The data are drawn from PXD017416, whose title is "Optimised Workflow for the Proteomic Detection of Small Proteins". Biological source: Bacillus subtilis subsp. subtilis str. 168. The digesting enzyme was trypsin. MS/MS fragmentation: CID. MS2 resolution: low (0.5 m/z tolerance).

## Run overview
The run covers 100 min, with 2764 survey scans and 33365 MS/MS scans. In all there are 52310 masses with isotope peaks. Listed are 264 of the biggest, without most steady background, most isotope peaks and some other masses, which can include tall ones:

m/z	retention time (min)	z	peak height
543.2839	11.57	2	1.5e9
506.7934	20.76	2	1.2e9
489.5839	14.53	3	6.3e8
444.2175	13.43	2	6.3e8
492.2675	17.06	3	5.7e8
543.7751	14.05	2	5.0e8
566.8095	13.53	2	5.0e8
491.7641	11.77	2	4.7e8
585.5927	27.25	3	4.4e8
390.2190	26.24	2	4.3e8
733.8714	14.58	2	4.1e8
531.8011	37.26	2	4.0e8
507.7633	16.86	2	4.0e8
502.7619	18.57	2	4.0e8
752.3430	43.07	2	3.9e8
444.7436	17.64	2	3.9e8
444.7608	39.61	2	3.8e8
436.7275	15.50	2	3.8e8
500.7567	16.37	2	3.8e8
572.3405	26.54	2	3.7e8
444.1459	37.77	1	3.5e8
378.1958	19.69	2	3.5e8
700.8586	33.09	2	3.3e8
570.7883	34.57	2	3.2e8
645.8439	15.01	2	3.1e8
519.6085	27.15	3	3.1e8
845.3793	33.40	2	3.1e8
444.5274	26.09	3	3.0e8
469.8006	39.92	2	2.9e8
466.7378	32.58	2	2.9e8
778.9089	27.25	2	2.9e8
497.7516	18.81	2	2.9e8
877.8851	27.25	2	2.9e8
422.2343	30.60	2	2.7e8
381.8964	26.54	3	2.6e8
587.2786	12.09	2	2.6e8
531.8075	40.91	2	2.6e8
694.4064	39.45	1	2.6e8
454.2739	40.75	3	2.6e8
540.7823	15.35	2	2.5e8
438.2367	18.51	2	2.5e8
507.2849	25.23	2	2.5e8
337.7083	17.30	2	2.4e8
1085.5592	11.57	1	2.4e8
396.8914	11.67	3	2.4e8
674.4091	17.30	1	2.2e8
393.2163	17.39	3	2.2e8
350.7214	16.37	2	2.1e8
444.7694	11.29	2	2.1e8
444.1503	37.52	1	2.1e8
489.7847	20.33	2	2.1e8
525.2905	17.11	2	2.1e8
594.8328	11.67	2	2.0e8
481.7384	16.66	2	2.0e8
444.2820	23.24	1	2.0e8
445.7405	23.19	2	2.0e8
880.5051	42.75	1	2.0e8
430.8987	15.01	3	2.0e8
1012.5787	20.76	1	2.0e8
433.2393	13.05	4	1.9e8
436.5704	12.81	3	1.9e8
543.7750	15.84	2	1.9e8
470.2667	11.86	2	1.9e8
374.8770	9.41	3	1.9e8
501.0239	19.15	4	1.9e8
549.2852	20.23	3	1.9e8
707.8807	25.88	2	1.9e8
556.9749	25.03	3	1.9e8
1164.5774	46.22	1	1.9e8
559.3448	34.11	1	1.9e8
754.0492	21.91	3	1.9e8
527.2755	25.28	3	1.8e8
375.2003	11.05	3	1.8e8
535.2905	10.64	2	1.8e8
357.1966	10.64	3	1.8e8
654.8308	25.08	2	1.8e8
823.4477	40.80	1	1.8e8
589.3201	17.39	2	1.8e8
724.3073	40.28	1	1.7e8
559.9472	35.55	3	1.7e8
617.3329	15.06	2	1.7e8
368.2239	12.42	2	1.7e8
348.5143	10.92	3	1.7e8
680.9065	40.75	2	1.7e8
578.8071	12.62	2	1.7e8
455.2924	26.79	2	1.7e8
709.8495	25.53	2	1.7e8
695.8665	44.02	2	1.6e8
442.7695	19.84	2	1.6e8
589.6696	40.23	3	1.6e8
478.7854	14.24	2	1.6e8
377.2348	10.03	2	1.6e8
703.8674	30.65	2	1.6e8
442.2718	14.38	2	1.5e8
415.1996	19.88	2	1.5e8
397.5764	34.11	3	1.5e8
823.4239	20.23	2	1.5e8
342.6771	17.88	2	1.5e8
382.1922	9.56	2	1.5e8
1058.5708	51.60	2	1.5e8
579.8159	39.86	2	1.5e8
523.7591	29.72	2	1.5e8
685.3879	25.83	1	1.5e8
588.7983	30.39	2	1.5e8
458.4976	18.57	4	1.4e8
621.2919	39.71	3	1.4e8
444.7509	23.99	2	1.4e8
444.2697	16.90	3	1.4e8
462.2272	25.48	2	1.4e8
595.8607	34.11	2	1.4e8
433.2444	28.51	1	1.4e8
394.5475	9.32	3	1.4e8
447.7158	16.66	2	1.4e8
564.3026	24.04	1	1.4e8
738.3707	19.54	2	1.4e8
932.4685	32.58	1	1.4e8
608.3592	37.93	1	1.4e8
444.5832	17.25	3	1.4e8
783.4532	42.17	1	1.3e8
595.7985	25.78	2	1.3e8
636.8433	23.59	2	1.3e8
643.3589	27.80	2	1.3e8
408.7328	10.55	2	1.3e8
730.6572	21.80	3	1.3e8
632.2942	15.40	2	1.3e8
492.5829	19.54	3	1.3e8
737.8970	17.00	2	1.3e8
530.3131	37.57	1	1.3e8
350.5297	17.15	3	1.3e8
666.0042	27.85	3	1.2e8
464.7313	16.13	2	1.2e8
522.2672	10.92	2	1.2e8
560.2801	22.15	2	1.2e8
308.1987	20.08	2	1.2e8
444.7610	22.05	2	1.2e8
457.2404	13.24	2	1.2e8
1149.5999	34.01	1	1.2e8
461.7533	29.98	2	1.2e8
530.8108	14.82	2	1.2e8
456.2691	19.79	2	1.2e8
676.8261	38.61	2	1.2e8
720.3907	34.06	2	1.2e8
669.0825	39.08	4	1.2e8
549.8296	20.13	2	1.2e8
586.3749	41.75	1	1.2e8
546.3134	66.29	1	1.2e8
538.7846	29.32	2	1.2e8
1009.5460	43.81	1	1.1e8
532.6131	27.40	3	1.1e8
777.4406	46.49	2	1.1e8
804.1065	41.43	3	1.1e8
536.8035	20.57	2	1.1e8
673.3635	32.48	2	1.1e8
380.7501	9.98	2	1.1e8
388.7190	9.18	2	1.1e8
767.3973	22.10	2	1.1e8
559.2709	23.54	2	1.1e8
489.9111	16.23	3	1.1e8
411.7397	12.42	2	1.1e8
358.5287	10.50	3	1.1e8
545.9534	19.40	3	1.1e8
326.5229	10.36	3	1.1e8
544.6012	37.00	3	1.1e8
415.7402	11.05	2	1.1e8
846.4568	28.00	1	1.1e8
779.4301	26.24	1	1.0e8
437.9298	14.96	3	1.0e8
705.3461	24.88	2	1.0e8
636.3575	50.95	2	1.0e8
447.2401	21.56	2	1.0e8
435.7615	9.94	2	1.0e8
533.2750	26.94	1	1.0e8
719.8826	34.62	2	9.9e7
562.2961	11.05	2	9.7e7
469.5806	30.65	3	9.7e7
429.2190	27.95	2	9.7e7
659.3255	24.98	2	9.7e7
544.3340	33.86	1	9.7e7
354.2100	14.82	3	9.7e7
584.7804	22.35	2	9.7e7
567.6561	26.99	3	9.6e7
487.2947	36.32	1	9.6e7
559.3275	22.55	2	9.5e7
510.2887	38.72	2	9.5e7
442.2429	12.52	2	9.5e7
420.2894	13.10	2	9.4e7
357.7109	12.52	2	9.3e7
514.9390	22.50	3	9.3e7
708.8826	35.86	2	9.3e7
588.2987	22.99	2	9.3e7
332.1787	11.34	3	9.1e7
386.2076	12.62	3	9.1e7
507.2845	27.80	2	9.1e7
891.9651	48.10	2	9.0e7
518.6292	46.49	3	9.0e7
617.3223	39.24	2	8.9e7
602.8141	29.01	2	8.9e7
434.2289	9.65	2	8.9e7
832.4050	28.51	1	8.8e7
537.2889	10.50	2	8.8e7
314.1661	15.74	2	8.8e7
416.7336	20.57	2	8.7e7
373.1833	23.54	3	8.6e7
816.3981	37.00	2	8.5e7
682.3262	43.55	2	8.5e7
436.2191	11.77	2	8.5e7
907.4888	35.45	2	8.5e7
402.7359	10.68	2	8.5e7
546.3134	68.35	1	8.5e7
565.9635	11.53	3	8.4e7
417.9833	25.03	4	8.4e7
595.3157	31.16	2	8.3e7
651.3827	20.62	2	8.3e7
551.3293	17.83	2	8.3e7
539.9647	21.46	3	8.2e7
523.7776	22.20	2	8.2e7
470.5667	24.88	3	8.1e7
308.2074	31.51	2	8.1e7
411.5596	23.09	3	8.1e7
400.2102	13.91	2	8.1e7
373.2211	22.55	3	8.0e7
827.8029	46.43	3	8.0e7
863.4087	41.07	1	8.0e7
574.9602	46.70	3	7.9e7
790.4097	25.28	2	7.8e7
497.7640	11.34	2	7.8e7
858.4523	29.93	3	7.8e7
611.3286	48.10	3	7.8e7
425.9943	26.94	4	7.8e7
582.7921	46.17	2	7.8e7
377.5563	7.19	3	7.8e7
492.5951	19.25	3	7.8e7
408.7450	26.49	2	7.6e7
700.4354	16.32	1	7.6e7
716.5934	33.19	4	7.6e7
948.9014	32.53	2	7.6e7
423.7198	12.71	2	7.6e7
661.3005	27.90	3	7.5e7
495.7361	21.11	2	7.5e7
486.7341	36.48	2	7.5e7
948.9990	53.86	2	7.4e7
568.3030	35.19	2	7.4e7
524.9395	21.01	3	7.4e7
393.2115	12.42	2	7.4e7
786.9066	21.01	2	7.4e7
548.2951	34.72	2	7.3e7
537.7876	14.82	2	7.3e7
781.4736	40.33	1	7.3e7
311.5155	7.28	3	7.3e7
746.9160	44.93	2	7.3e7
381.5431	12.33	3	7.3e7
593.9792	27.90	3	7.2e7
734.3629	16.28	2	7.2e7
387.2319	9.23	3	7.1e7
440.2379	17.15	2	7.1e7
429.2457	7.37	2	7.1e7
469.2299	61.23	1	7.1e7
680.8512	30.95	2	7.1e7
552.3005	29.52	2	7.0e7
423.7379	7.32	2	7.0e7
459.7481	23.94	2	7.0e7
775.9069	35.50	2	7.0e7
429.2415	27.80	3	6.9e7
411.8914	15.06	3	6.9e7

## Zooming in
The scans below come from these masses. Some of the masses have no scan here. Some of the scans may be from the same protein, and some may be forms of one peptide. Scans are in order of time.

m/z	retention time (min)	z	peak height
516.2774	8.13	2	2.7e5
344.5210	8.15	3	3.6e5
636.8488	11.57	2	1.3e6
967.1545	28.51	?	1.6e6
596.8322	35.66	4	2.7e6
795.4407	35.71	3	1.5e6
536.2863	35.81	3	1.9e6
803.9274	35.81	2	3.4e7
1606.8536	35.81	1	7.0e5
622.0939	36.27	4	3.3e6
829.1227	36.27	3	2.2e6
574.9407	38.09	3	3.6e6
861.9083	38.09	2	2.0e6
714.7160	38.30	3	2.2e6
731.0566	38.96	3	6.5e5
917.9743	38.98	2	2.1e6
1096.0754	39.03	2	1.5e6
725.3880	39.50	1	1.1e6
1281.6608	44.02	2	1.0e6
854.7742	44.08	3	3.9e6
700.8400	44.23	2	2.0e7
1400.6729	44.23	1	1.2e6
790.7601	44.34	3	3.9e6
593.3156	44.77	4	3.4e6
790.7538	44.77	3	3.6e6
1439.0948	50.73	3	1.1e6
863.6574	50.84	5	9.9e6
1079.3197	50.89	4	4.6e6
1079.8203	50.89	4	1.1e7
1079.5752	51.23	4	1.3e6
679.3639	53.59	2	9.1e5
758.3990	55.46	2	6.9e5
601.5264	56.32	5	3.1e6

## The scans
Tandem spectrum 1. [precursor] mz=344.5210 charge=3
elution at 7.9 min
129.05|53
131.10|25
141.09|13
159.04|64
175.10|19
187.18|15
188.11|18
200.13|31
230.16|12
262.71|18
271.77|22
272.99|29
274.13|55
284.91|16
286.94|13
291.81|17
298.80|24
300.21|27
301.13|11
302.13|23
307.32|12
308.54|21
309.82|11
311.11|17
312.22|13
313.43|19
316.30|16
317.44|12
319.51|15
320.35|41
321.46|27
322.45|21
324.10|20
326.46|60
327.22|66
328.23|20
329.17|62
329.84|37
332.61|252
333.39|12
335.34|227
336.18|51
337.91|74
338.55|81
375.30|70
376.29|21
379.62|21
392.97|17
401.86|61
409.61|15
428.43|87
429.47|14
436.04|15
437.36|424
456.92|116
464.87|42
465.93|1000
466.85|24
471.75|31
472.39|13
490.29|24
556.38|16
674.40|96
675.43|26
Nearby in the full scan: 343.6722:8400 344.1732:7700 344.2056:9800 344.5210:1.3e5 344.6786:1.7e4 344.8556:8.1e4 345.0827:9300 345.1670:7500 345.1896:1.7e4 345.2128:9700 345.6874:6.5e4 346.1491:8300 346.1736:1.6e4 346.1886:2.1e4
Peak annotations:
- 274.13: y2
- 375.30: y3
- 490.29: y4
- 674.40: y6
- 337.91: y6^2+
- 401.86: y7^2+
- 437.36: y8^2+
- 465.93: y9^2+
- 159.04: b2
- 271.77: b6^2+
- 428.43: y8-18^2+
- 456.92: y9-18^2+
- 131.10: a2
- 338.55: prec-18^3+
- 376.29: y3 isotope
- 675.43: y6 isotope
Top candidate: TGAKPSDTVR
Estimated confidence: very high
Close rivals: nothing close

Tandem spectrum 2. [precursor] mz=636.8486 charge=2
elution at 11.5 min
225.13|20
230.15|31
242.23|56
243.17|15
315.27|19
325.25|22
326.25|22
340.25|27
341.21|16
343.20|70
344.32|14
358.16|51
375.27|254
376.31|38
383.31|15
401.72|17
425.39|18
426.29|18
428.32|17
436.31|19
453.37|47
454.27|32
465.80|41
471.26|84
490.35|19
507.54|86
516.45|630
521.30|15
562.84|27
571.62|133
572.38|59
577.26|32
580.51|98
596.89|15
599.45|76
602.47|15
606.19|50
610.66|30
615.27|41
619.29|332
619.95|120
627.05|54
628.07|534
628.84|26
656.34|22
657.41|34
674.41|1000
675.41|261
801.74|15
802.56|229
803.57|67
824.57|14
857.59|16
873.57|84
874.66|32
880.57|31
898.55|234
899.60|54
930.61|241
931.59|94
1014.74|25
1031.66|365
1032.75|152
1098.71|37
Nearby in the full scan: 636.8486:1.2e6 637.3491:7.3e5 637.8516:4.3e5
Compared with scan 1, the neutral mass is about 241.14 Da heavier. Recurring here: that scan's y3, y4, y6 and y9^2+.
Peak annotations:
- 375.27: y3
- 490.35: y4
- 577.26: y5
- 674.41: y6
- 802.56: y7
- 873.57: y8
- 930.61: y9
- 465.80: y9^2+
- 1031.66: y10
- 516.45: y10^2+
- 580.51: y11^2+
- 242.23: b2
- 343.20: b3
- 471.26: b5
- 599.45: b6
- 898.55: b9
- 1098.71: b11
- 656.34: y6-18
- 657.41: y6-17
- 507.54: y10-18^2+
- 571.62: y11-18^2+
- 325.25: b3-18
- 383.31: b4-17
- 453.37: b5-18
- 880.57: b9-18
- 628.07: prec-18^2+
- 376.31: y3 isotope
- 675.41: y6 isotope
- 803.57: y7 isotope
- 874.66: y8 isotope
- 899.60: b9 isotope
- 931.59: y9 isotope
- 1032.75: y10 isotope
Top candidate: LQTGAKPSDTVR
Estimated confidence: very high
Close rivals: nothing close

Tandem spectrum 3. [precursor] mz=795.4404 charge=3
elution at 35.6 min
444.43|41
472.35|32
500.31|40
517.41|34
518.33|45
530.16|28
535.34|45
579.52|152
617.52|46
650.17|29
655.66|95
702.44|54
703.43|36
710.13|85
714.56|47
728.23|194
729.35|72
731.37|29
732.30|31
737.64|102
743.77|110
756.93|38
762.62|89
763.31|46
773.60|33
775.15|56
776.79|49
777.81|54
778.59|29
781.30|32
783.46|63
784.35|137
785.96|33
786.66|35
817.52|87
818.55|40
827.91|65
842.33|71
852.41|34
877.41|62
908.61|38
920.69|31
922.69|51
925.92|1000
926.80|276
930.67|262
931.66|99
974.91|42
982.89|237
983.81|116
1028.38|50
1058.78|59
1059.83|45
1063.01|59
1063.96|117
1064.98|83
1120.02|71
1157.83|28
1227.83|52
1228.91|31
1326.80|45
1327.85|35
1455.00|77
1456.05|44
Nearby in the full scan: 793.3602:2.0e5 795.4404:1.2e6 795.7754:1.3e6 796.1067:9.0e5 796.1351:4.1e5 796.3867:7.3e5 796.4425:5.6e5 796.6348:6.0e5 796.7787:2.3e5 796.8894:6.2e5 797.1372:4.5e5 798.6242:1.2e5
Peak annotations:
- 444.43: y4
- 817.52: y7
- 1058.78: y9
- 1157.83: y10
- 925.92: y17^2+
- 982.89: y18^2+
- 710.13: y19^3+
- 743.77: y20^3+
- 762.62: y21^3+
- 535.34: b5
- 1227.83: b12
- 1326.80: b13
- 842.33: b16^2+
- 737.64: y20-18^3+
- 517.41: b5-18
- 518.33: b5-17
- 714.56: b7-17
- 655.66: y18^3+ or b13-17^2+
- 728.23: y13^2+ or b14^2+
- 930.67: y8 or b9
- 818.55: y7 isotope
- 1059.83: y9 isotope
- 1228.91: b12 isotope
- 1327.85: b13 isotope
Top candidate: VGTYNPVAKPAEVKIDEELALK
Estimated confidence: very high
Close rivals: nothing close

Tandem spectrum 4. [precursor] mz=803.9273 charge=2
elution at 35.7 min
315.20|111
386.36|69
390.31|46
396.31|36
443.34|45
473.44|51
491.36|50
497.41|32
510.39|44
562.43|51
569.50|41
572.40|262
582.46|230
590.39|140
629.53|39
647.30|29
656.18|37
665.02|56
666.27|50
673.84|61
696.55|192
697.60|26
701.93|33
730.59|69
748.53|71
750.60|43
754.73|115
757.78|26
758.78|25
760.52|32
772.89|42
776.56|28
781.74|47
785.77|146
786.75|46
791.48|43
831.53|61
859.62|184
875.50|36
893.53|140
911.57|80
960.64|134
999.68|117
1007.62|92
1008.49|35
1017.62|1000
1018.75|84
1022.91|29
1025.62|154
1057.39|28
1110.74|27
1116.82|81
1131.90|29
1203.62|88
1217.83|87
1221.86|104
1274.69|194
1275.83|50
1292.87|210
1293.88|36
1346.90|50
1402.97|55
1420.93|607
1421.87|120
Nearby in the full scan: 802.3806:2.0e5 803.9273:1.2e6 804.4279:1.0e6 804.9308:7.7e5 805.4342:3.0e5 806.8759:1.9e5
Peak annotations:
- 315.20: y3
- 386.36: y4
- 582.46: y6
- 696.55: y7
- 859.62: y8
- 960.64: y9
- 1017.62: y10
- 1116.82: y11
- 1217.83: y12
- 1346.90: y13
- 390.31: b3
- 491.36: b4
- 590.39: b5
- 748.53: b7
- 911.57: b8
- 1025.62: b9
- 1221.86: b11
- 1292.87: b12
- 1420.93: b13
- 999.68: y10-18
- 473.44: b4-18
- 572.40: b5-18
- 629.53: b6-18
- 893.53: b8-18
- 1007.62: b9-18
- 1274.69: b12-18
- 1402.97: b13-18
- 562.43: a5
- 697.60: y7 isotope
- 1008.49: b9-18 isotope
- 1018.75: y10 isotope
- 1293.88: b12 isotope
- 1421.87: b13 isotope
Top candidate: FIETVGTYNPVAKPA
Estimated confidence: very high
Close rivals: nothing close

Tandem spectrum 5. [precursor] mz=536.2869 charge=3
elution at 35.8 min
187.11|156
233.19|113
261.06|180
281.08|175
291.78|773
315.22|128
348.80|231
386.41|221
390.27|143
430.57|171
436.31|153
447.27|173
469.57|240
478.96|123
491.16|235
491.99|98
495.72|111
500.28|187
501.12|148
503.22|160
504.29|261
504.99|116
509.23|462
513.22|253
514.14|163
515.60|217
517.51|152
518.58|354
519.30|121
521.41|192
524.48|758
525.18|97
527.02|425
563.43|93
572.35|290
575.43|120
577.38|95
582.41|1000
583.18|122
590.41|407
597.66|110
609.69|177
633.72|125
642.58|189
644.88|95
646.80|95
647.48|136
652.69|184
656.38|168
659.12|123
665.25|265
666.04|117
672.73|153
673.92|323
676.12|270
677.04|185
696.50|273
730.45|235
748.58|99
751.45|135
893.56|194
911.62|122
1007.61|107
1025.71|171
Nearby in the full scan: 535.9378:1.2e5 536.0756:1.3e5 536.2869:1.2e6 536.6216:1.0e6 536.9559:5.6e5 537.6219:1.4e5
The same neutral mass as scan 4, in a different charge state and at about the same time. The peaks in common include scan 4's b3, b5, b8, y3, y4, y6 and y7.
Peak annotations:
- 187.11: y2
- 315.22: y3
- 386.41: y4
- 582.41: y6
- 291.78: y6^2+
- 696.50: y7
- 348.80: y7^2+
- 430.57: y8^2+
- 509.23: y10^2+
- 609.69: y12^2+
- 673.92: y13^2+
- 390.27: b3
- 590.41: b5
- 911.62: b8
- 572.35: b5-18
- 893.56: b8-18
- 233.19: a2
- 730.45: y14^2+ or b7-18
Top candidate: FIETVGTYNPVAKPA
Estimated confidence: very high
Close rivals: nothing close

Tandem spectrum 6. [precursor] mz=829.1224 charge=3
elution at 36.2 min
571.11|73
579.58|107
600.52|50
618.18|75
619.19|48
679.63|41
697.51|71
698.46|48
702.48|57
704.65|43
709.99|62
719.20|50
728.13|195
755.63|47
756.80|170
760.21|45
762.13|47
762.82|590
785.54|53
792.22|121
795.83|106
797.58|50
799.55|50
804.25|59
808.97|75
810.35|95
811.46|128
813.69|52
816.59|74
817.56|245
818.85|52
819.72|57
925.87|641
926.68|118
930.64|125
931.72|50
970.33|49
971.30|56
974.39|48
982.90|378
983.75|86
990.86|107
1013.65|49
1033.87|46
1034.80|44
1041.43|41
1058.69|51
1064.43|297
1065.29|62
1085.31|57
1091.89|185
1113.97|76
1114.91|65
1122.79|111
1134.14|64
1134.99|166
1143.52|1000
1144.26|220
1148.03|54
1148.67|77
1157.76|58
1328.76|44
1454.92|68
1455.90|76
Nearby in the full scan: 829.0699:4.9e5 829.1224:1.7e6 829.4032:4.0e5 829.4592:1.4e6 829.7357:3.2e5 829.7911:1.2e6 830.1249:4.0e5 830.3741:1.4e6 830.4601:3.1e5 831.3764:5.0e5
Against scan 3, this peptide measures about 101.05 Da heavier. The peaks in common include that scan's y7, y9, y10, y17^2+, y18^2+ and y21^3+. Shifted by that mass: that scan's b12 to 1328.76 (b13 here).
Peak annotations:
- 702.48: y6
- 817.56: y7
- 930.64: y8
- 1058.69: y9
- 1157.76: y10
- 679.63: y12^2+
- 1454.92: y13
- 728.13: y13^2+
- 792.22: y14^2+
- 925.87: y17^2+
- 982.90: y18^2+
- 1064.43: y19^2+
- 1143.52: y21^2+
- 762.82: y21^3+
- 795.83: y22^3+
- 600.52: b12^2+
- 1328.76: b13
- 931.72: y8 isotope
- 1455.90: y13 isotope
Top candidate: TVGTYNPVAKPAEVKIDEELALK
Estimated confidence: very high
Close rivals: nothing close

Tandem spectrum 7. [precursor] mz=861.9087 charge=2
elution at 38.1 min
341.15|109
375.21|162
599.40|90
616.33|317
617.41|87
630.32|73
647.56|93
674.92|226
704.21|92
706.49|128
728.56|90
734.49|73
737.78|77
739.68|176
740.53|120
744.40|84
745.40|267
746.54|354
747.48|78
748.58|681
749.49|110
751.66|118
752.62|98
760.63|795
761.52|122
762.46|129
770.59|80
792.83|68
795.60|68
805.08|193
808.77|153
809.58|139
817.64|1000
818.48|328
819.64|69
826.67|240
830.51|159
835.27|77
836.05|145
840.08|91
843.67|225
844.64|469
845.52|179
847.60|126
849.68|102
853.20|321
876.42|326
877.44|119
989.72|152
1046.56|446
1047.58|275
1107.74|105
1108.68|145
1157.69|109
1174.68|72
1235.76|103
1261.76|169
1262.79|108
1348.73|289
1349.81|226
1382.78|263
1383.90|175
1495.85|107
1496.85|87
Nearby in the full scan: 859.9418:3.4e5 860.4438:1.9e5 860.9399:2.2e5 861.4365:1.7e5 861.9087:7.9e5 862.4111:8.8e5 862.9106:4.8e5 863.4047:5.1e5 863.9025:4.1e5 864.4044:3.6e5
Peak annotations:
- 341.15: y3
- 616.33: y5
- 745.40: y6
- 876.42: y7
- 1046.56: y9
- 1174.68: y10
- 1261.76: y11
- 1348.73: y12
- 674.92: y12^2+
- 1495.85: y13
- 748.58: y13^2+
- 805.08: y14^2+
- 375.21: b3
- 734.49: b7
- 847.60: b8
- 1235.76: b11
- 1382.78: b12
- 760.63: b13^2+
- 817.64: b14^2+
- 599.40: y5-17
- 830.51: b8-17
- 853.20: prec-18^2+
- 617.41: y5 isotope
- 877.44: y7 isotope
- 1047.58: y9 isotope
- 1262.79: y11 isotope
- 1349.81: y12 isotope
- 1383.90: b12 isotope
- 1496.85: y13 isotope
Top candidate: NLFSSQGIMEKFHNA
Estimated confidence: very high
Close rivals: nothing close

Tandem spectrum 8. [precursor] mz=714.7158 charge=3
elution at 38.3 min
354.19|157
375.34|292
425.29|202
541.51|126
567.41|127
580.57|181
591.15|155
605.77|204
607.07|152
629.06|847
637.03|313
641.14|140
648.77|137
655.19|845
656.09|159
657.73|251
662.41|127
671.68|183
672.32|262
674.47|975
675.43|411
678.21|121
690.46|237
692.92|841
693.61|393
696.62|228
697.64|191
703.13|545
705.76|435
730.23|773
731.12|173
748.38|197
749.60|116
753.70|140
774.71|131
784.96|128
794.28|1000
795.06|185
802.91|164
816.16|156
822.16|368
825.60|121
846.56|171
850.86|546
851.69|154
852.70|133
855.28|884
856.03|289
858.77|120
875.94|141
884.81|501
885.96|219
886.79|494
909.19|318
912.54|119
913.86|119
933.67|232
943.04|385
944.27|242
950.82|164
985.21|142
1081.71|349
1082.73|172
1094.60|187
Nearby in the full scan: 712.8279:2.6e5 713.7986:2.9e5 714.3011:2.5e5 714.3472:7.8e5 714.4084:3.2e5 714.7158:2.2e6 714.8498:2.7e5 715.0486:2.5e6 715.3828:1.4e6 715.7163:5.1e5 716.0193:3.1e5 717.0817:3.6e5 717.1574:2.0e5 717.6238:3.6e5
Relative to scan 2, this peptide measures about 869.44 Da heavier. Recurring here: that scan's y3, y6 and y11^2+.
Peak annotations:
- 375.34: y3
- 674.47: y6
- 580.57: y11^2+
- 637.03: y12^2+
- 730.23: y13^2+
- 794.28: y14^2+
- 850.86: y15^2+
- 629.06: y17^3+
- 607.07: b10^2+
- 884.81: b16^2+
- 354.19: b3-18
- 425.29: b4-18 or y12^3+
- 675.43: y6 isotope
Top candidate: EELALKWLQTGAKPSDTVR
Estimated confidence: very high
Close rivals: nothing close

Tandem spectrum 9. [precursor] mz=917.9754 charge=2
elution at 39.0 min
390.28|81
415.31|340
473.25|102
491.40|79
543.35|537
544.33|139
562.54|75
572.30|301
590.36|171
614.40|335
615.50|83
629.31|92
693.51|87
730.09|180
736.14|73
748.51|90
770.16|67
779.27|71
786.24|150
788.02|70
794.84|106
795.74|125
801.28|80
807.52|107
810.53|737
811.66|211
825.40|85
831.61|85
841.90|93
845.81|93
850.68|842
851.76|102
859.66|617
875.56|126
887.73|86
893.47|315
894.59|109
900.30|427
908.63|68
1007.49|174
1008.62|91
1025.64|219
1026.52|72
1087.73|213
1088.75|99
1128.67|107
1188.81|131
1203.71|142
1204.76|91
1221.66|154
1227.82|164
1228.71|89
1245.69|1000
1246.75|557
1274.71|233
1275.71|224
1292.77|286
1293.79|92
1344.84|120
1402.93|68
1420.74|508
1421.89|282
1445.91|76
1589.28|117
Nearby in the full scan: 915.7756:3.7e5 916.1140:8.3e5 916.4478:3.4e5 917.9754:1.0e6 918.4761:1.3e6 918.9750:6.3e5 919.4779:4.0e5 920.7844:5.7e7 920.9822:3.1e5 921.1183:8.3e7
Compared with scan 4, this peptide measures about 228.10 Da heavier. Shared peaks include that scan's b3, b4, b5, b7, b9, b11, b12 and b13. Shifted by that mass: that scan's y3 to 543.35 (y5 here), y4 to 614.40 (y6 here), y6 to 810.53 (y8 here), y8 to 1087.73 (y10 here), y9 to 1188.81 (y11 here).
Peak annotations:
- 415.31: y4
- 543.35: y5
- 614.40: y6
- 810.53: y8
- 1087.73: y10
- 1188.81: y11
- 1245.69: y12
- 1344.84: y13
- 1445.91: y14
- 788.02: y15^2+
- 390.28: b3
- 491.40: b4
- 590.36: b5
- 748.51: b7
- 1025.64: b9
- 1221.66: b11
- 1292.77: b12
- 1420.74: b13
- 859.66: b16^2+
- 473.25: b4-18
- 572.30: b5-18
- 629.31: b6-18
- 893.47: b8-18
- 1007.49: b9-18
- 1203.71: b11-18
- 1274.71: b12-18
- 1402.93: b13-18
- 562.54: a5
- 544.33: y5 isotope
- 615.50: y6 isotope
- 811.66: y8 isotope
- 894.59: b8-18 isotope
- 1008.62: b9-18 isotope
- 1026.52: b9 isotope
- 1088.75: y10 isotope
- 1204.76: b11-18 isotope
- 1246.75: y12 isotope
- 1293.79: b12 isotope
- 1421.89: b13 isotope
Top candidate: FIETVGTYNPVAKPAEV
Estimated confidence: very high
Close rivals: nothing close

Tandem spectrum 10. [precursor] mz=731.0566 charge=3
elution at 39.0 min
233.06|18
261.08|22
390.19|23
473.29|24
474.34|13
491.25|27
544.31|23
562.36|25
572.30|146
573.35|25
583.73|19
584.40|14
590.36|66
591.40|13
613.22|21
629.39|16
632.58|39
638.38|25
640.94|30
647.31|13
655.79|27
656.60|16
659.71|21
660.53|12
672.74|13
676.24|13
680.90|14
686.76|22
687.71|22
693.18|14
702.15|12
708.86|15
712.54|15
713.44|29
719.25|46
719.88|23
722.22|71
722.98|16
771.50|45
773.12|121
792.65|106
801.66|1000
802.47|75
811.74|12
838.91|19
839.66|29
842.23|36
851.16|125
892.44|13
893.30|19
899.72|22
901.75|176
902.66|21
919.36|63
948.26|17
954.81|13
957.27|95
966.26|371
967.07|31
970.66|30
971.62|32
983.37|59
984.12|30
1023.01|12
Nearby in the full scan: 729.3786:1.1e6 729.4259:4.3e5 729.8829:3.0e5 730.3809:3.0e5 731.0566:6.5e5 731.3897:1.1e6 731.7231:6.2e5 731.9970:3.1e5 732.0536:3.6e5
Relative to scan 9, this peptide measures about 356.21 Da heavier. The peaks in common include scan 9's b3, b4 and b5. Moved by the same mass, divided by the ion's charge: scan 9's y4 to 771.50 (y7 here), y5 to 899.72 (y8 here), y6 to 970.66 (y9 here), y15^2+ to 966.26 (y18^2+ here).
Peak annotations:
- 771.50: y7
- 899.72: y8
- 970.66: y9
- 640.94: y12^2+
- 773.12: y14^2+
- 801.66: y15^2+
- 851.16: y16^2+
- 901.75: y17^2+
- 966.26: y18^2+
- 261.08: b2
- 390.19: b3
- 491.25: b4
- 590.36: b5
- 792.65: y15-18^2+
- 957.27: y18-18^2+
- 473.29: b4-18
- 572.30: b5-18
- 573.35: b5-18 isotope
- 591.40: b5 isotope
Top candidate: FIETVGTYNPVAKPAEVKID
Estimated confidence: very high
Close rivals: nothing close

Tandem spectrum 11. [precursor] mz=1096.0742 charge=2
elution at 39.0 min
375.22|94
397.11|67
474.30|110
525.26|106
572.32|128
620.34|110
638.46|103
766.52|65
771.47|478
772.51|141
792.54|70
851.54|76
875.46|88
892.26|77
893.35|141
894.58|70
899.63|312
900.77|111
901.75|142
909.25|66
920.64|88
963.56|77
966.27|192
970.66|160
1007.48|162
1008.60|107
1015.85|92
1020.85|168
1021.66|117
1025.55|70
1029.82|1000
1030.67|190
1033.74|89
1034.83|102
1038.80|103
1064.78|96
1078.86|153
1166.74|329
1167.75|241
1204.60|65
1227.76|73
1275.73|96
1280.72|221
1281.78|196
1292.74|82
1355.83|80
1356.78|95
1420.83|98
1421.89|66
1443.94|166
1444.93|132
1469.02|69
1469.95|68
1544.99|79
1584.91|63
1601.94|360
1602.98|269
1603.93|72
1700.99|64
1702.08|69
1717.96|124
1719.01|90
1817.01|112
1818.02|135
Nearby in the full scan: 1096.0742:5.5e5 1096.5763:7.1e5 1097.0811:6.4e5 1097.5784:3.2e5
The same neutral mass as scan 10, in a different charge state and at about the same time. The peaks in common include that scan's y7, y8, y9, y17^2+ and y18^2+.
Peak annotations:
- 375.22: y3
- 474.30: y4
- 771.47: y7
- 899.63: y8
- 970.66: y9
- 1166.74: y11
- 1280.72: y12
- 1443.94: y13
- 1544.99: y14
- 1601.94: y15
- 901.75: y17^2+
- 966.27: y18^2+
- 1025.55: b9
- 1292.74: b12
- 1420.83: b13
- 1717.96: b16
- 1817.01: b17
- 909.25: b17^2+
- 1029.82: b19^2+
- 1584.91: y15-17
- 792.54: y15-18^2+
- 572.32: b5-18
- 1007.48: b9-18
- 1204.60: b11-17
- 1275.73: b12-17
- 772.51: y7 isotope
- 900.77: y8 isotope
- 1167.75: y11 isotope
- 1281.78: y12 isotope
- 1421.89: b13 isotope
- 1444.93: y13 isotope
- 1602.98: y15 isotope
- 1719.01: b16 isotope
- 1818.02: b17 isotope
Top candidate: FIETVGTYNPVAKPAEVKID
Estimated confidence: very high
Close rivals: nothing close

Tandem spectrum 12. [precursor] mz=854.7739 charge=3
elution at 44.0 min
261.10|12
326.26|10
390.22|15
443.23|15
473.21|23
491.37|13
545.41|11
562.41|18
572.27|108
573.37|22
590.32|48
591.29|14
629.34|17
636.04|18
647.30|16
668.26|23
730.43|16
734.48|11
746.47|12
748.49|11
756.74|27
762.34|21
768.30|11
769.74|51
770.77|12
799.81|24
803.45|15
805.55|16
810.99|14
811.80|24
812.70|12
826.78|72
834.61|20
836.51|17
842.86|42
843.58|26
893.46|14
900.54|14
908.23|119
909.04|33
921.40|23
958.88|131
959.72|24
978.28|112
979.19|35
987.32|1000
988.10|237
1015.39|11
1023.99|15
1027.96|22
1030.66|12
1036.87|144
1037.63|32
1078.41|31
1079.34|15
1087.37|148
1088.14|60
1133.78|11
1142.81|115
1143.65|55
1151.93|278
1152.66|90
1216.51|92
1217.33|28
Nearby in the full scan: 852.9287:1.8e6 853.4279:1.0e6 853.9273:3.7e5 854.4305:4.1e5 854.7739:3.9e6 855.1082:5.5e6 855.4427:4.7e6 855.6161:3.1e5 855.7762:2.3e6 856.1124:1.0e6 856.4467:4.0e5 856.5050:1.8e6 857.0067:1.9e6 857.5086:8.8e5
Against scan 10, the neutral mass is about 371.15 Da heavier. Shared peaks include that scan's b5. Moved by the same mass, divided by the ion's charge: that scan's y12^2+ to 826.78 (y15^2+ here), y14^2+ to 958.88 (y17^2+ here), y15^2+ to 987.32 (y18^2+ here), y16^2+ to 1036.87 (y19^2+ here).
Peak annotations:
- 769.74: y14^2+
- 826.78: y15^2+
- 908.23: y16^2+
- 958.88: y17^2+
- 987.32: y18^2+
- 1036.87: y19^2+
- 590.32: b5
- 1216.51: b22^2+
- 978.28: y18-18^2+
- 473.21: b4-18
- 572.27: b5-18 or y10^2+
- 1087.37: y20^2+ or b20^2+
- 1151.93: y21^2+ or b21^2+
- 591.29: b5 isotope
Top candidate: FIETVGTYNPVAKPAEVKIDEEL
Estimated confidence: very high
Close rivals: nothing close

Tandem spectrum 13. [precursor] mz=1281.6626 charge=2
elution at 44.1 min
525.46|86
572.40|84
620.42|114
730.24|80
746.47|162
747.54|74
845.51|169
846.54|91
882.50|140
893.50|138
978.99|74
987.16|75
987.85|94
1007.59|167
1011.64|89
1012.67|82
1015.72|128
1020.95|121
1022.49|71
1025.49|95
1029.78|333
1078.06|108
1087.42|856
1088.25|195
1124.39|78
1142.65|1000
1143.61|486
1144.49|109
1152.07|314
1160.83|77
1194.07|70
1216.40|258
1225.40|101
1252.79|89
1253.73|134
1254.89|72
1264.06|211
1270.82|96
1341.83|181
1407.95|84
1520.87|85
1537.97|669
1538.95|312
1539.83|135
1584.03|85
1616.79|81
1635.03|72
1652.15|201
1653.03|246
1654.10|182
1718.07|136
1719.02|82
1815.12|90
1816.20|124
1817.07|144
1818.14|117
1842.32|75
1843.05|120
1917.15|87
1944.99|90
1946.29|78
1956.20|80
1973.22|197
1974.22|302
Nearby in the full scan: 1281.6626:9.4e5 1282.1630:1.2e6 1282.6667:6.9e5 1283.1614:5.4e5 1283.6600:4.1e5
Against scan 10, this peptide measures about 371.16 Da heavier. Moved by the same mass, divided by the ion's charge: scan 10's y7 to 1142.65 (y10 here), y8 to 1270.82 (y11 here), y9 to 1341.83 (y12 here), y15^2+ to 987.16 (y18^2+ here).
Peak annotations:
- 746.47: y6
- 845.51: y7
- 1142.65: y10
- 1270.82: y11
- 1341.83: y12
- 1537.97: y14
- 1652.15: y15
- 1815.12: y16
- 1973.22: y18
- 987.16: y18^2+
- 1025.49: b9
- 1718.07: b16
- 1944.99: b18
- 1029.78: b19^2+
- 1216.40: b22^2+
- 1252.79: y11-18
- 1253.73: y11-17
- 1520.87: y14-17
- 1635.03: y15-17
- 1956.20: y18-17
- 572.40: b5-18
- 730.24: b7-18
- 893.50: b8-18
- 1007.59: b9-18
- 1917.15: a18
- 1087.42: y20^2+ or b20^2+
- 1152.07: y21^2+ or b21^2+
- 747.54: y6 isotope
- 846.54: y7 isotope
- 1143.61: y10 isotope
- 1254.89: y11-17 isotope
- 1538.95: y14 isotope
- 1653.03: y15 isotope
- 1719.02: b16 isotope
- 1816.20: y16 isotope
Top candidate: FIETVGTYNPVAKPAEVKIDEEL
Estimated confidence: very high
Close rivals: nothing close

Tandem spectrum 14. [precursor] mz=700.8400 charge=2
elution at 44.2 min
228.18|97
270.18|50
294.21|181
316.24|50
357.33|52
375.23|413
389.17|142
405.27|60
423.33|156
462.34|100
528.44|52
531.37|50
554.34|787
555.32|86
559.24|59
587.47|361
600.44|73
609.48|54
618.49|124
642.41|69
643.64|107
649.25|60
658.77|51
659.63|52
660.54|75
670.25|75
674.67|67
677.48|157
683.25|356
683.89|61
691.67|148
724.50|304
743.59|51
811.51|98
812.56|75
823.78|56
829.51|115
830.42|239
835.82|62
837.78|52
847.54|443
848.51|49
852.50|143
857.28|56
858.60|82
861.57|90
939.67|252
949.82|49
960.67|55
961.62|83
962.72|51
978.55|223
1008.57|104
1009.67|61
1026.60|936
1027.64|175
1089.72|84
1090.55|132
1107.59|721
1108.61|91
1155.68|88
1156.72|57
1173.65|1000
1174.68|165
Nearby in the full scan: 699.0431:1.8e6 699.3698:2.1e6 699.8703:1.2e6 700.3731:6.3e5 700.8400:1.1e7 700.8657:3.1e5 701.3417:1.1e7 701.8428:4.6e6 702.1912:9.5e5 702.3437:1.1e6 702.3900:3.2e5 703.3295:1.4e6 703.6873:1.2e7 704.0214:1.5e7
Against scan 7, this peptide measures about 322.14 Da lighter. Shared peaks include scan 7's b3 and b8. Shifted by that mass: that scan's y5 to 294.21 (y2 here), y6 to 423.33 (y3 here), y7 to 554.34 (y4 here), y9 to 724.50 (y6 here), y10 to 852.50 (y7 here).
Peak annotations:
- 294.21: y2
- 423.33: y3
- 554.34: y4
- 724.50: y6
- 852.50: y7
- 939.67: y8
- 1026.60: y9
- 1173.65: y10
- 587.47: y10^2+
- 228.18: b2
- 375.23: b3
- 462.34: b4
- 677.48: b6
- 847.54: b8
- 978.55: b9
- 1107.59: b10
- 618.49: b11^2+
- 405.27: y3-18
- 1008.57: y9-18
- 1155.68: y10-18
- 357.33: b3-18
- 531.37: b5-18
- 829.51: b8-18
- 830.42: b8-17
- 960.67: b9-18
- 961.62: b9-17
- 1090.55: b10-17
- 555.32: y4 isotope
- 848.51: b8 isotope
- 962.72: b9-17 isotope
- 1009.67: y9-18 isotope
- 1027.64: y9 isotope
- 1108.61: b10 isotope
- 1174.68: y10 isotope
Top candidate: NLFSSQGIMEKF
Estimated confidence: very high
Close rivals: nothing close

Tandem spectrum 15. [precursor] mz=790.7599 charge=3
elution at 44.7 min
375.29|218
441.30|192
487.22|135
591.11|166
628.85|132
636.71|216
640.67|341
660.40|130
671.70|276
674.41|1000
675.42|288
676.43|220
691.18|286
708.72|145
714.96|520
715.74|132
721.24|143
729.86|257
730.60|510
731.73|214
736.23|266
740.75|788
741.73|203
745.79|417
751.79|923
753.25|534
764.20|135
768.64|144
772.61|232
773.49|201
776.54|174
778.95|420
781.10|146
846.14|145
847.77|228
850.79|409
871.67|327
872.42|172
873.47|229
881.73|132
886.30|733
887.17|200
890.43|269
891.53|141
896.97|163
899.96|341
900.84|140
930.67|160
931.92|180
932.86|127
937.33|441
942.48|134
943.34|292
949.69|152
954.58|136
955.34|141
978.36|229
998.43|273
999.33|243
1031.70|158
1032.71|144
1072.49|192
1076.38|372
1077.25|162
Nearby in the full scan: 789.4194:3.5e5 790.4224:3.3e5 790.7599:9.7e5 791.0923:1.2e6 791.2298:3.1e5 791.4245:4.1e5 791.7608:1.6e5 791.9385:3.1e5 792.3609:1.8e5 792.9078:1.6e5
Against scan 8, the neutral mass is about 228.13 Da heavier. Recurring here: that scan's y3, y6, y13^2+ and y15^2+.
Peak annotations:
- 375.29: y3
- 674.41: y6
- 873.47: y8
- 930.67: y9
- 1031.70: y10
- 729.86: y13^2+
- 850.79: y15^2+
- 886.30: y16^2+
- 942.48: y17^2+
- 714.96: y19^3+
- 753.25: y20^3+
- 487.22: b4
- 675.42: y6 isotope
Top candidate: IDEELALKWLQTGAKPSDTVR
Estimated confidence: very high
Close rivals: nothing close

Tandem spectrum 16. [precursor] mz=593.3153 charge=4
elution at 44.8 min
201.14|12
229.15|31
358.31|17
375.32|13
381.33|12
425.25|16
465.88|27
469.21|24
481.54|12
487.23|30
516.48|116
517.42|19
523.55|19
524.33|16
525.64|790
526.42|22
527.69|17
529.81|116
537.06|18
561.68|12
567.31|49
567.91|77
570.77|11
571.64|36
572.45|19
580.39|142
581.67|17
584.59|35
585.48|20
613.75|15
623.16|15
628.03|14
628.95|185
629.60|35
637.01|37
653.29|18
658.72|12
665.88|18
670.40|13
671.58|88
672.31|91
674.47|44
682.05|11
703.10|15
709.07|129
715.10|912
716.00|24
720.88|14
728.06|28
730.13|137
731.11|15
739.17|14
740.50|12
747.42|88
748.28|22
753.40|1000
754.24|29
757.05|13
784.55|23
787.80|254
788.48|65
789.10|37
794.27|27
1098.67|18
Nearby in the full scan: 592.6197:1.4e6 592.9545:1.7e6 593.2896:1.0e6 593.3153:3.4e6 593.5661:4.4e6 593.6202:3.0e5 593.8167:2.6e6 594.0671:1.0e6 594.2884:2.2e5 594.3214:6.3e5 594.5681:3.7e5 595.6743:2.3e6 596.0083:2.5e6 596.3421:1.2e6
Same neutral mass as scan 15, in a different charge state and at about the same time. The peaks in common include scan 15's b4, y6, y13^2+, y19^3+ and y20^3+.
Peak annotations:
- 674.47: y6
- 465.88: y9^2+
- 516.48: y10^2+
- 580.39: y11^2+
- 637.01: y12^2+
- 730.13: y13^2+
- 794.27: y14^2+
- 529.81: y14^3+
- 628.95: y17^3+
- 715.10: y19^3+
- 753.40: y20^3+
- 229.15: b2
- 487.23: b4
- 671.58: b6
- 469.21: b4-18
Top candidate: IDEELALKWLQTGAKPSDTVR
Estimated confidence: very high
Close rivals: nothing close

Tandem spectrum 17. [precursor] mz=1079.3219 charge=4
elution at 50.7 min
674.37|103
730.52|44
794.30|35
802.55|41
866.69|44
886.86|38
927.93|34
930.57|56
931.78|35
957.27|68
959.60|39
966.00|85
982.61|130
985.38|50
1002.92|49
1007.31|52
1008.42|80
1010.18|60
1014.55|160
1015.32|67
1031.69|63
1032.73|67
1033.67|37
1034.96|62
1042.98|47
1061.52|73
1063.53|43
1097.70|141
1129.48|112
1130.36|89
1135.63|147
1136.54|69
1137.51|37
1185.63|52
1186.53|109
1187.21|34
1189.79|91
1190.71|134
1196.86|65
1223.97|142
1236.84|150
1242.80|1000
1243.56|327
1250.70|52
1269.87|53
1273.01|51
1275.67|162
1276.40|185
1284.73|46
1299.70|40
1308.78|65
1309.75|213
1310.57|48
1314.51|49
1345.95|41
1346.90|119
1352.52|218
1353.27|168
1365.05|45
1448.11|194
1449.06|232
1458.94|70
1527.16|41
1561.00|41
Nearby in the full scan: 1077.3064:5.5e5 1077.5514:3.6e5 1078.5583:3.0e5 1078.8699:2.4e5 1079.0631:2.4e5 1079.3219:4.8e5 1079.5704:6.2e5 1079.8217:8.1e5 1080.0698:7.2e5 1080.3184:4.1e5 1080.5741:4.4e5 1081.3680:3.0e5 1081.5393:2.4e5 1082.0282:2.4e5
Compared with scan 15, the neutral mass is about 1944.00 Da heavier. The peaks in common include scan 15's y6, y9 and y10.
Peak annotations:
- 674.37: y6
- 802.55: y7
- 930.57: y9
- 1031.69: y10
- 1458.94: y13
- 1185.63: y21^2+
- 1448.11: y26^2+
- 1097.70: y30^3+
- 1135.63: y31^3+
- 1189.79: y32^3+
- 1242.80: y34^3+
- 1014.55: y10-17
- 1129.48: y20^2+ or y31-18^3+
- 1275.67: b12-17 or y35^3+
Top candidate: FIETVGTYNPVAKPAEVKIDEELALKWLQTGAKPSDTVR
Estimated confidence: very high
Close rivals: nothing close

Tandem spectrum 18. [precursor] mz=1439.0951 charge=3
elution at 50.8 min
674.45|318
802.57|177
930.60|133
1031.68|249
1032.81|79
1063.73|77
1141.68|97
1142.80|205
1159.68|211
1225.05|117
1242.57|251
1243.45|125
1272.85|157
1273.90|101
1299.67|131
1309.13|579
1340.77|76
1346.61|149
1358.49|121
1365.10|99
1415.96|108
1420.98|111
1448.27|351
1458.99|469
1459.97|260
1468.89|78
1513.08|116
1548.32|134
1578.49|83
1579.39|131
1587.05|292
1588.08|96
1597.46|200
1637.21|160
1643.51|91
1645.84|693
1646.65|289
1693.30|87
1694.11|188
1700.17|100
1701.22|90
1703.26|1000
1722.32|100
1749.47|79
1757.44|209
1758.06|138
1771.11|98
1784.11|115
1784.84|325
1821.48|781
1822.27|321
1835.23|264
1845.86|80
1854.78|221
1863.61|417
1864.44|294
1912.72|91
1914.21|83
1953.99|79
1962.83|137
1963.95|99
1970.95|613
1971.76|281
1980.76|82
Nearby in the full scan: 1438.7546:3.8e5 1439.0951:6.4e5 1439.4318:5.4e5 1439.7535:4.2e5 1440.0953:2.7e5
Peak annotations: none made
Top candidate: unidentified

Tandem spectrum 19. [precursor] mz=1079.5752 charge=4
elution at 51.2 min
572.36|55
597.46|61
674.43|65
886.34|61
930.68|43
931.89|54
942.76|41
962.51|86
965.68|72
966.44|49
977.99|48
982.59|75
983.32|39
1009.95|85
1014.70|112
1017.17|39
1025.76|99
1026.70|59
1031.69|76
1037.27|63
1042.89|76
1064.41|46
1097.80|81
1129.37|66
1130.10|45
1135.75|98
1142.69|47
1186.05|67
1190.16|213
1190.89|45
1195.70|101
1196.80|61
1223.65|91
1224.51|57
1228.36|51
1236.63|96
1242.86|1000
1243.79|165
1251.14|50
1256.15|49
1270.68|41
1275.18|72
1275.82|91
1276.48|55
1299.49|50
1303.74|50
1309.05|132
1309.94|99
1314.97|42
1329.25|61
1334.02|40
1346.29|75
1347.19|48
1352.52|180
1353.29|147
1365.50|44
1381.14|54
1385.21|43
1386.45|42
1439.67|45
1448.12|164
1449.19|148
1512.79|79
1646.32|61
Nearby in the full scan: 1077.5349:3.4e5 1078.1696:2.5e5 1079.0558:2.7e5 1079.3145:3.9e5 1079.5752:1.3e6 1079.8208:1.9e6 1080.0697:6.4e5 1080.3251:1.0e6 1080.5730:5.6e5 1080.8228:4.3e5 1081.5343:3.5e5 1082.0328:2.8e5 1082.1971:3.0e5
Peak annotations:
- 674.43: y6
- 930.68: y9
- 1031.69: y10
- 1448.12: y26^2+
- 1223.65: y33^3+
- 1309.05: y36^3+
- 572.36: b5-18
Top candidate: FIETVGTYNPVAKPAEVKIDEELALKWLQTGAKPSDTVR isolated at M+1
Estimated confidence: low
Close rivals: FIETVGTYNPVAKPAEVKIDEELALKWLQ[+0.9840]TGAKPSDTVR [very low]; FIETVGTYN[+0.9840]PVAKPAEVKIDEELALKWLQTGAKPSDTVR [very low]

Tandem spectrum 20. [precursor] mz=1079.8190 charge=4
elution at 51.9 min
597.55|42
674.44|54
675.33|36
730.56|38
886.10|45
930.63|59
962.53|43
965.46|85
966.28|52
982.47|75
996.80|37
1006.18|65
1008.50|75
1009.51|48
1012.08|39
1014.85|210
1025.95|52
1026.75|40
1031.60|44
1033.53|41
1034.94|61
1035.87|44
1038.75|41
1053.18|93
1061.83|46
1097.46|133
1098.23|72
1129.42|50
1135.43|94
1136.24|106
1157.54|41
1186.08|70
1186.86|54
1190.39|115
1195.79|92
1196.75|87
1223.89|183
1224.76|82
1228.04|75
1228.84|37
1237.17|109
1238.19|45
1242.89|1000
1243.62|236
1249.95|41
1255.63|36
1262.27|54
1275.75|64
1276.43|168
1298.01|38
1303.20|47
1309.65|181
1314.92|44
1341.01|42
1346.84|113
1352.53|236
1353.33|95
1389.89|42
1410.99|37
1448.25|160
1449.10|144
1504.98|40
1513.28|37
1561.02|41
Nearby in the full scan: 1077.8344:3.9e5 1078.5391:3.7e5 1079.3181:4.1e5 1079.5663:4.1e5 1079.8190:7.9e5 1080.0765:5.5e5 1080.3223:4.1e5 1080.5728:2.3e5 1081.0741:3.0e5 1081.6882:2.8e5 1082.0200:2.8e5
Peak annotations:
- 674.44: y6
- 930.63: y9
- 1031.60: y10
- 1249.95: y22^2+
- 1448.25: y26^2+
- 1097.46: y30^3+
- 1190.39: y32^3+
- 1223.89: y33^3+
- 1242.89: y34^3+
- 1309.65: y36^3+
- 1352.53: y37^3+
- 1053.18: b28^3+
- 1255.63: y12-17
Top candidate: FIETVGTYN[+0.9840]PVAKPAEVKIDEELALKWLQTGAKPSDTVR isolated at M+1
Estimated confidence: low
Close rivals: FIETVGTYNPVAKPAEVKIDEELALKWLQ[+0.9840]TGAKPSDTVR isolated at M+1 [very low]; FIETVGTYNPVAKPAEVKIDEELALKWLQTGAKPSDTVR isolated at M+2 [very low]

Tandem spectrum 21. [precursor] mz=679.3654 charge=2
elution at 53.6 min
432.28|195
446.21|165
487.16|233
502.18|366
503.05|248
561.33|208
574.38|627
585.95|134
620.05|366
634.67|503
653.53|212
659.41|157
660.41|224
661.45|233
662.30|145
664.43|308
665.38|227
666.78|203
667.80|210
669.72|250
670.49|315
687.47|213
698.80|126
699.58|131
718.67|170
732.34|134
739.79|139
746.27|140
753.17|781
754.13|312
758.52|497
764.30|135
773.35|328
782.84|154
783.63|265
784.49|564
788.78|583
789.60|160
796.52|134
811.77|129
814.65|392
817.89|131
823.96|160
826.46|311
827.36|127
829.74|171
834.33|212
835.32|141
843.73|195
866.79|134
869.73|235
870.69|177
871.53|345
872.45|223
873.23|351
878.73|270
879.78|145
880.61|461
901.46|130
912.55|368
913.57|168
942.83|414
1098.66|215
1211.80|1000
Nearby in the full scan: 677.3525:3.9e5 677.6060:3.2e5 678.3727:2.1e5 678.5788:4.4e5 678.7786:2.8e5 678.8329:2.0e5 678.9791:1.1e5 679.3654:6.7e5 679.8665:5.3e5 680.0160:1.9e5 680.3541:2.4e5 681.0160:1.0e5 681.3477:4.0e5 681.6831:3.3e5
Peak annotations:
- 446.21: y3
- 574.38: y4
- 687.47: y5
- 758.52: y6
- 871.53: y7
- 487.16: b4
- 784.49: b7
- 912.55: b8
- 1098.66: b9
- 1211.80: b10
- 670.49: prec-18^2+
- 872.45: y7 isotope
- 913.57: b8 isotope
Top candidate: IDEELALKWLQ
Estimated confidence: very high
Close rivals: nothing close

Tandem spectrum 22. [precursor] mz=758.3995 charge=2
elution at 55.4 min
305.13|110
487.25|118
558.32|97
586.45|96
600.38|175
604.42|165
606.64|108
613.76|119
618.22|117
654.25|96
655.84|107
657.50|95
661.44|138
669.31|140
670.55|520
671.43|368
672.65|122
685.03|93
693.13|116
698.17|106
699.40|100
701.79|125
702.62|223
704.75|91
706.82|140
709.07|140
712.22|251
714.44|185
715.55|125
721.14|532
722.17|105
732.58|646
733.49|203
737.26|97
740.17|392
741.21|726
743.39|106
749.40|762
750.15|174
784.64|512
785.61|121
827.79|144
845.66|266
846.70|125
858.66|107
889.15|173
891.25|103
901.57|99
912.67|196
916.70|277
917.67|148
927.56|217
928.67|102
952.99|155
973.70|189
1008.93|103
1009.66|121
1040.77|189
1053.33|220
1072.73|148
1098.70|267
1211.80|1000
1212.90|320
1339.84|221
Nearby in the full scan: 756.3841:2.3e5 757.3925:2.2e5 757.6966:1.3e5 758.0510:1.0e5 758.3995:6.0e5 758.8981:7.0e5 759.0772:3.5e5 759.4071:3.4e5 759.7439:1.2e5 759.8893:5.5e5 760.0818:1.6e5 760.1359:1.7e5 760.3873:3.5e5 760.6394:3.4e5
Against scan 21, this peptide measures about 158.07 Da heavier. Recurring here: that scan's b4, b7, b8, b9 and b10. Shifted by that mass: that scan's y3 to 604.42 (y5 here), y4 to 732.58 (y6 here), y5 to 845.66 (y7 here), y6 to 916.70 (y8 here).
Peak annotations:
- 305.13: y3
- 604.42: y5
- 732.58: y6
- 845.66: y7
- 916.70: y8
- 487.25: b4
- 600.38: b5
- 784.64: b7
- 912.67: b8
- 1098.70: b9
- 1211.80: b10
- 606.64: b10^2+
- 1339.84: b11
- 670.55: b11^2+
- 721.14: b12^2+
- 586.45: y5-18
- 749.40: prec-18^2+
- 733.49: y6 isotope
- 785.61: b7 isotope
- 846.70: y7 isotope
- 917.67: y8 isotope
- 1212.90: b10 isotope
Top candidate: IDEELALKWLQTG
Estimated confidence: very high
Close rivals: nothing close

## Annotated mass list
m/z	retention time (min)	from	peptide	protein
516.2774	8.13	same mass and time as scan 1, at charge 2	TGAKPSDTVR	rpsP
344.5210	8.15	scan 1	TGAKPSDTVR	rpsP
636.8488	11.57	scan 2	LQTGAKPSDTVR	rpsP
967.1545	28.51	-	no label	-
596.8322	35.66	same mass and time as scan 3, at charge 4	VGTYNPVAKPAEVKIDEELALK	rpsP
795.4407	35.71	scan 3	VGTYNPVAKPAEVKIDEELALK	rpsP
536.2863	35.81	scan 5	FIETVGTYNPVAKPA	rpsP
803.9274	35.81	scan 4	FIETVGTYNPVAKPA	rpsP
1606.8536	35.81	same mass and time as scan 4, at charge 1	FIETVGTYNPVAKPA	rpsP
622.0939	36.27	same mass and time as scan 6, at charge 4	TVGTYNPVAKPAEVKIDEELALK	rpsP
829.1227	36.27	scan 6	TVGTYNPVAKPAEVKIDEELALK	rpsP
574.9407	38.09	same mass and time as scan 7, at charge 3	NLFSSQGIMEKFHNA	rpsP
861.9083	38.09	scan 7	NLFSSQGIMEKFHNA	rpsP
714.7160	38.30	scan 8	EELALKWLQTGAKPSDTVR	rpsP
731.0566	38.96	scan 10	FIETVGTYNPVAKPAEVKID	rpsP
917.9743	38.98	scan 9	FIETVGTYNPVAKPAEV	rpsP
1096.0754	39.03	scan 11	FIETVGTYNPVAKPAEVKID	rpsP
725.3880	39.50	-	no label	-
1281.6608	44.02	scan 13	FIETVGTYNPVAKPAEVKIDEEL	rpsP
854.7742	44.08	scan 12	FIETVGTYNPVAKPAEVKIDEEL	rpsP
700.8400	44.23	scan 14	NLFSSQGIMEKF	rpsP
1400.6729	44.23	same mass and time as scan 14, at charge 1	NLFSSQGIMEKF	rpsP
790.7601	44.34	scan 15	IDEELALKWLQTGAKPSDTVR	rpsP
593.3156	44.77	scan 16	IDEELALKWLQTGAKPSDTVR	rpsP
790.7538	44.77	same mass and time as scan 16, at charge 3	IDEELALKWLQTGAKPSDTVR	rpsP
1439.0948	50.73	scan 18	no label	-
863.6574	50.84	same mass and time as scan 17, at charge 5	FIETVGTYNPVAKPAEVKIDEELALKWLQTGAKPSDTVR	rpsP
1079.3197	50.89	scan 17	FIETVGTYNPVAKPAEVKIDEELALKWLQTGAKPSDTVR	rpsP
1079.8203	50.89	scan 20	FIETVGTYN[+0.9840]PVAKPAEVKIDEELALKWLQTGAKPSDTVR isolated at M+1 (uncertain)	rpsP
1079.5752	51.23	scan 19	FIETVGTYNPVAKPAEVKIDEELALKWLQTGAKPSDTVR isolated at M+1 (only a guess)	rpsP, if the peptide is right
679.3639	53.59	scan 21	IDEELALKWLQ	rpsP
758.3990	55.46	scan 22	IDEELALKWLQTG	rpsP
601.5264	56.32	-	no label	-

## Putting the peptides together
- Scans 1, 2, 3, 4, 5, 6, 7, 8, 9, 10, 11, 12, 13, 14, 15, 16, 17, 20, 21 and 22: 15 peptides of Small ribosomal subunit protein bS16 (rpsP, P21474). These scans cover residues 33-86 of its 90 residues. Scan 19 may belong here too.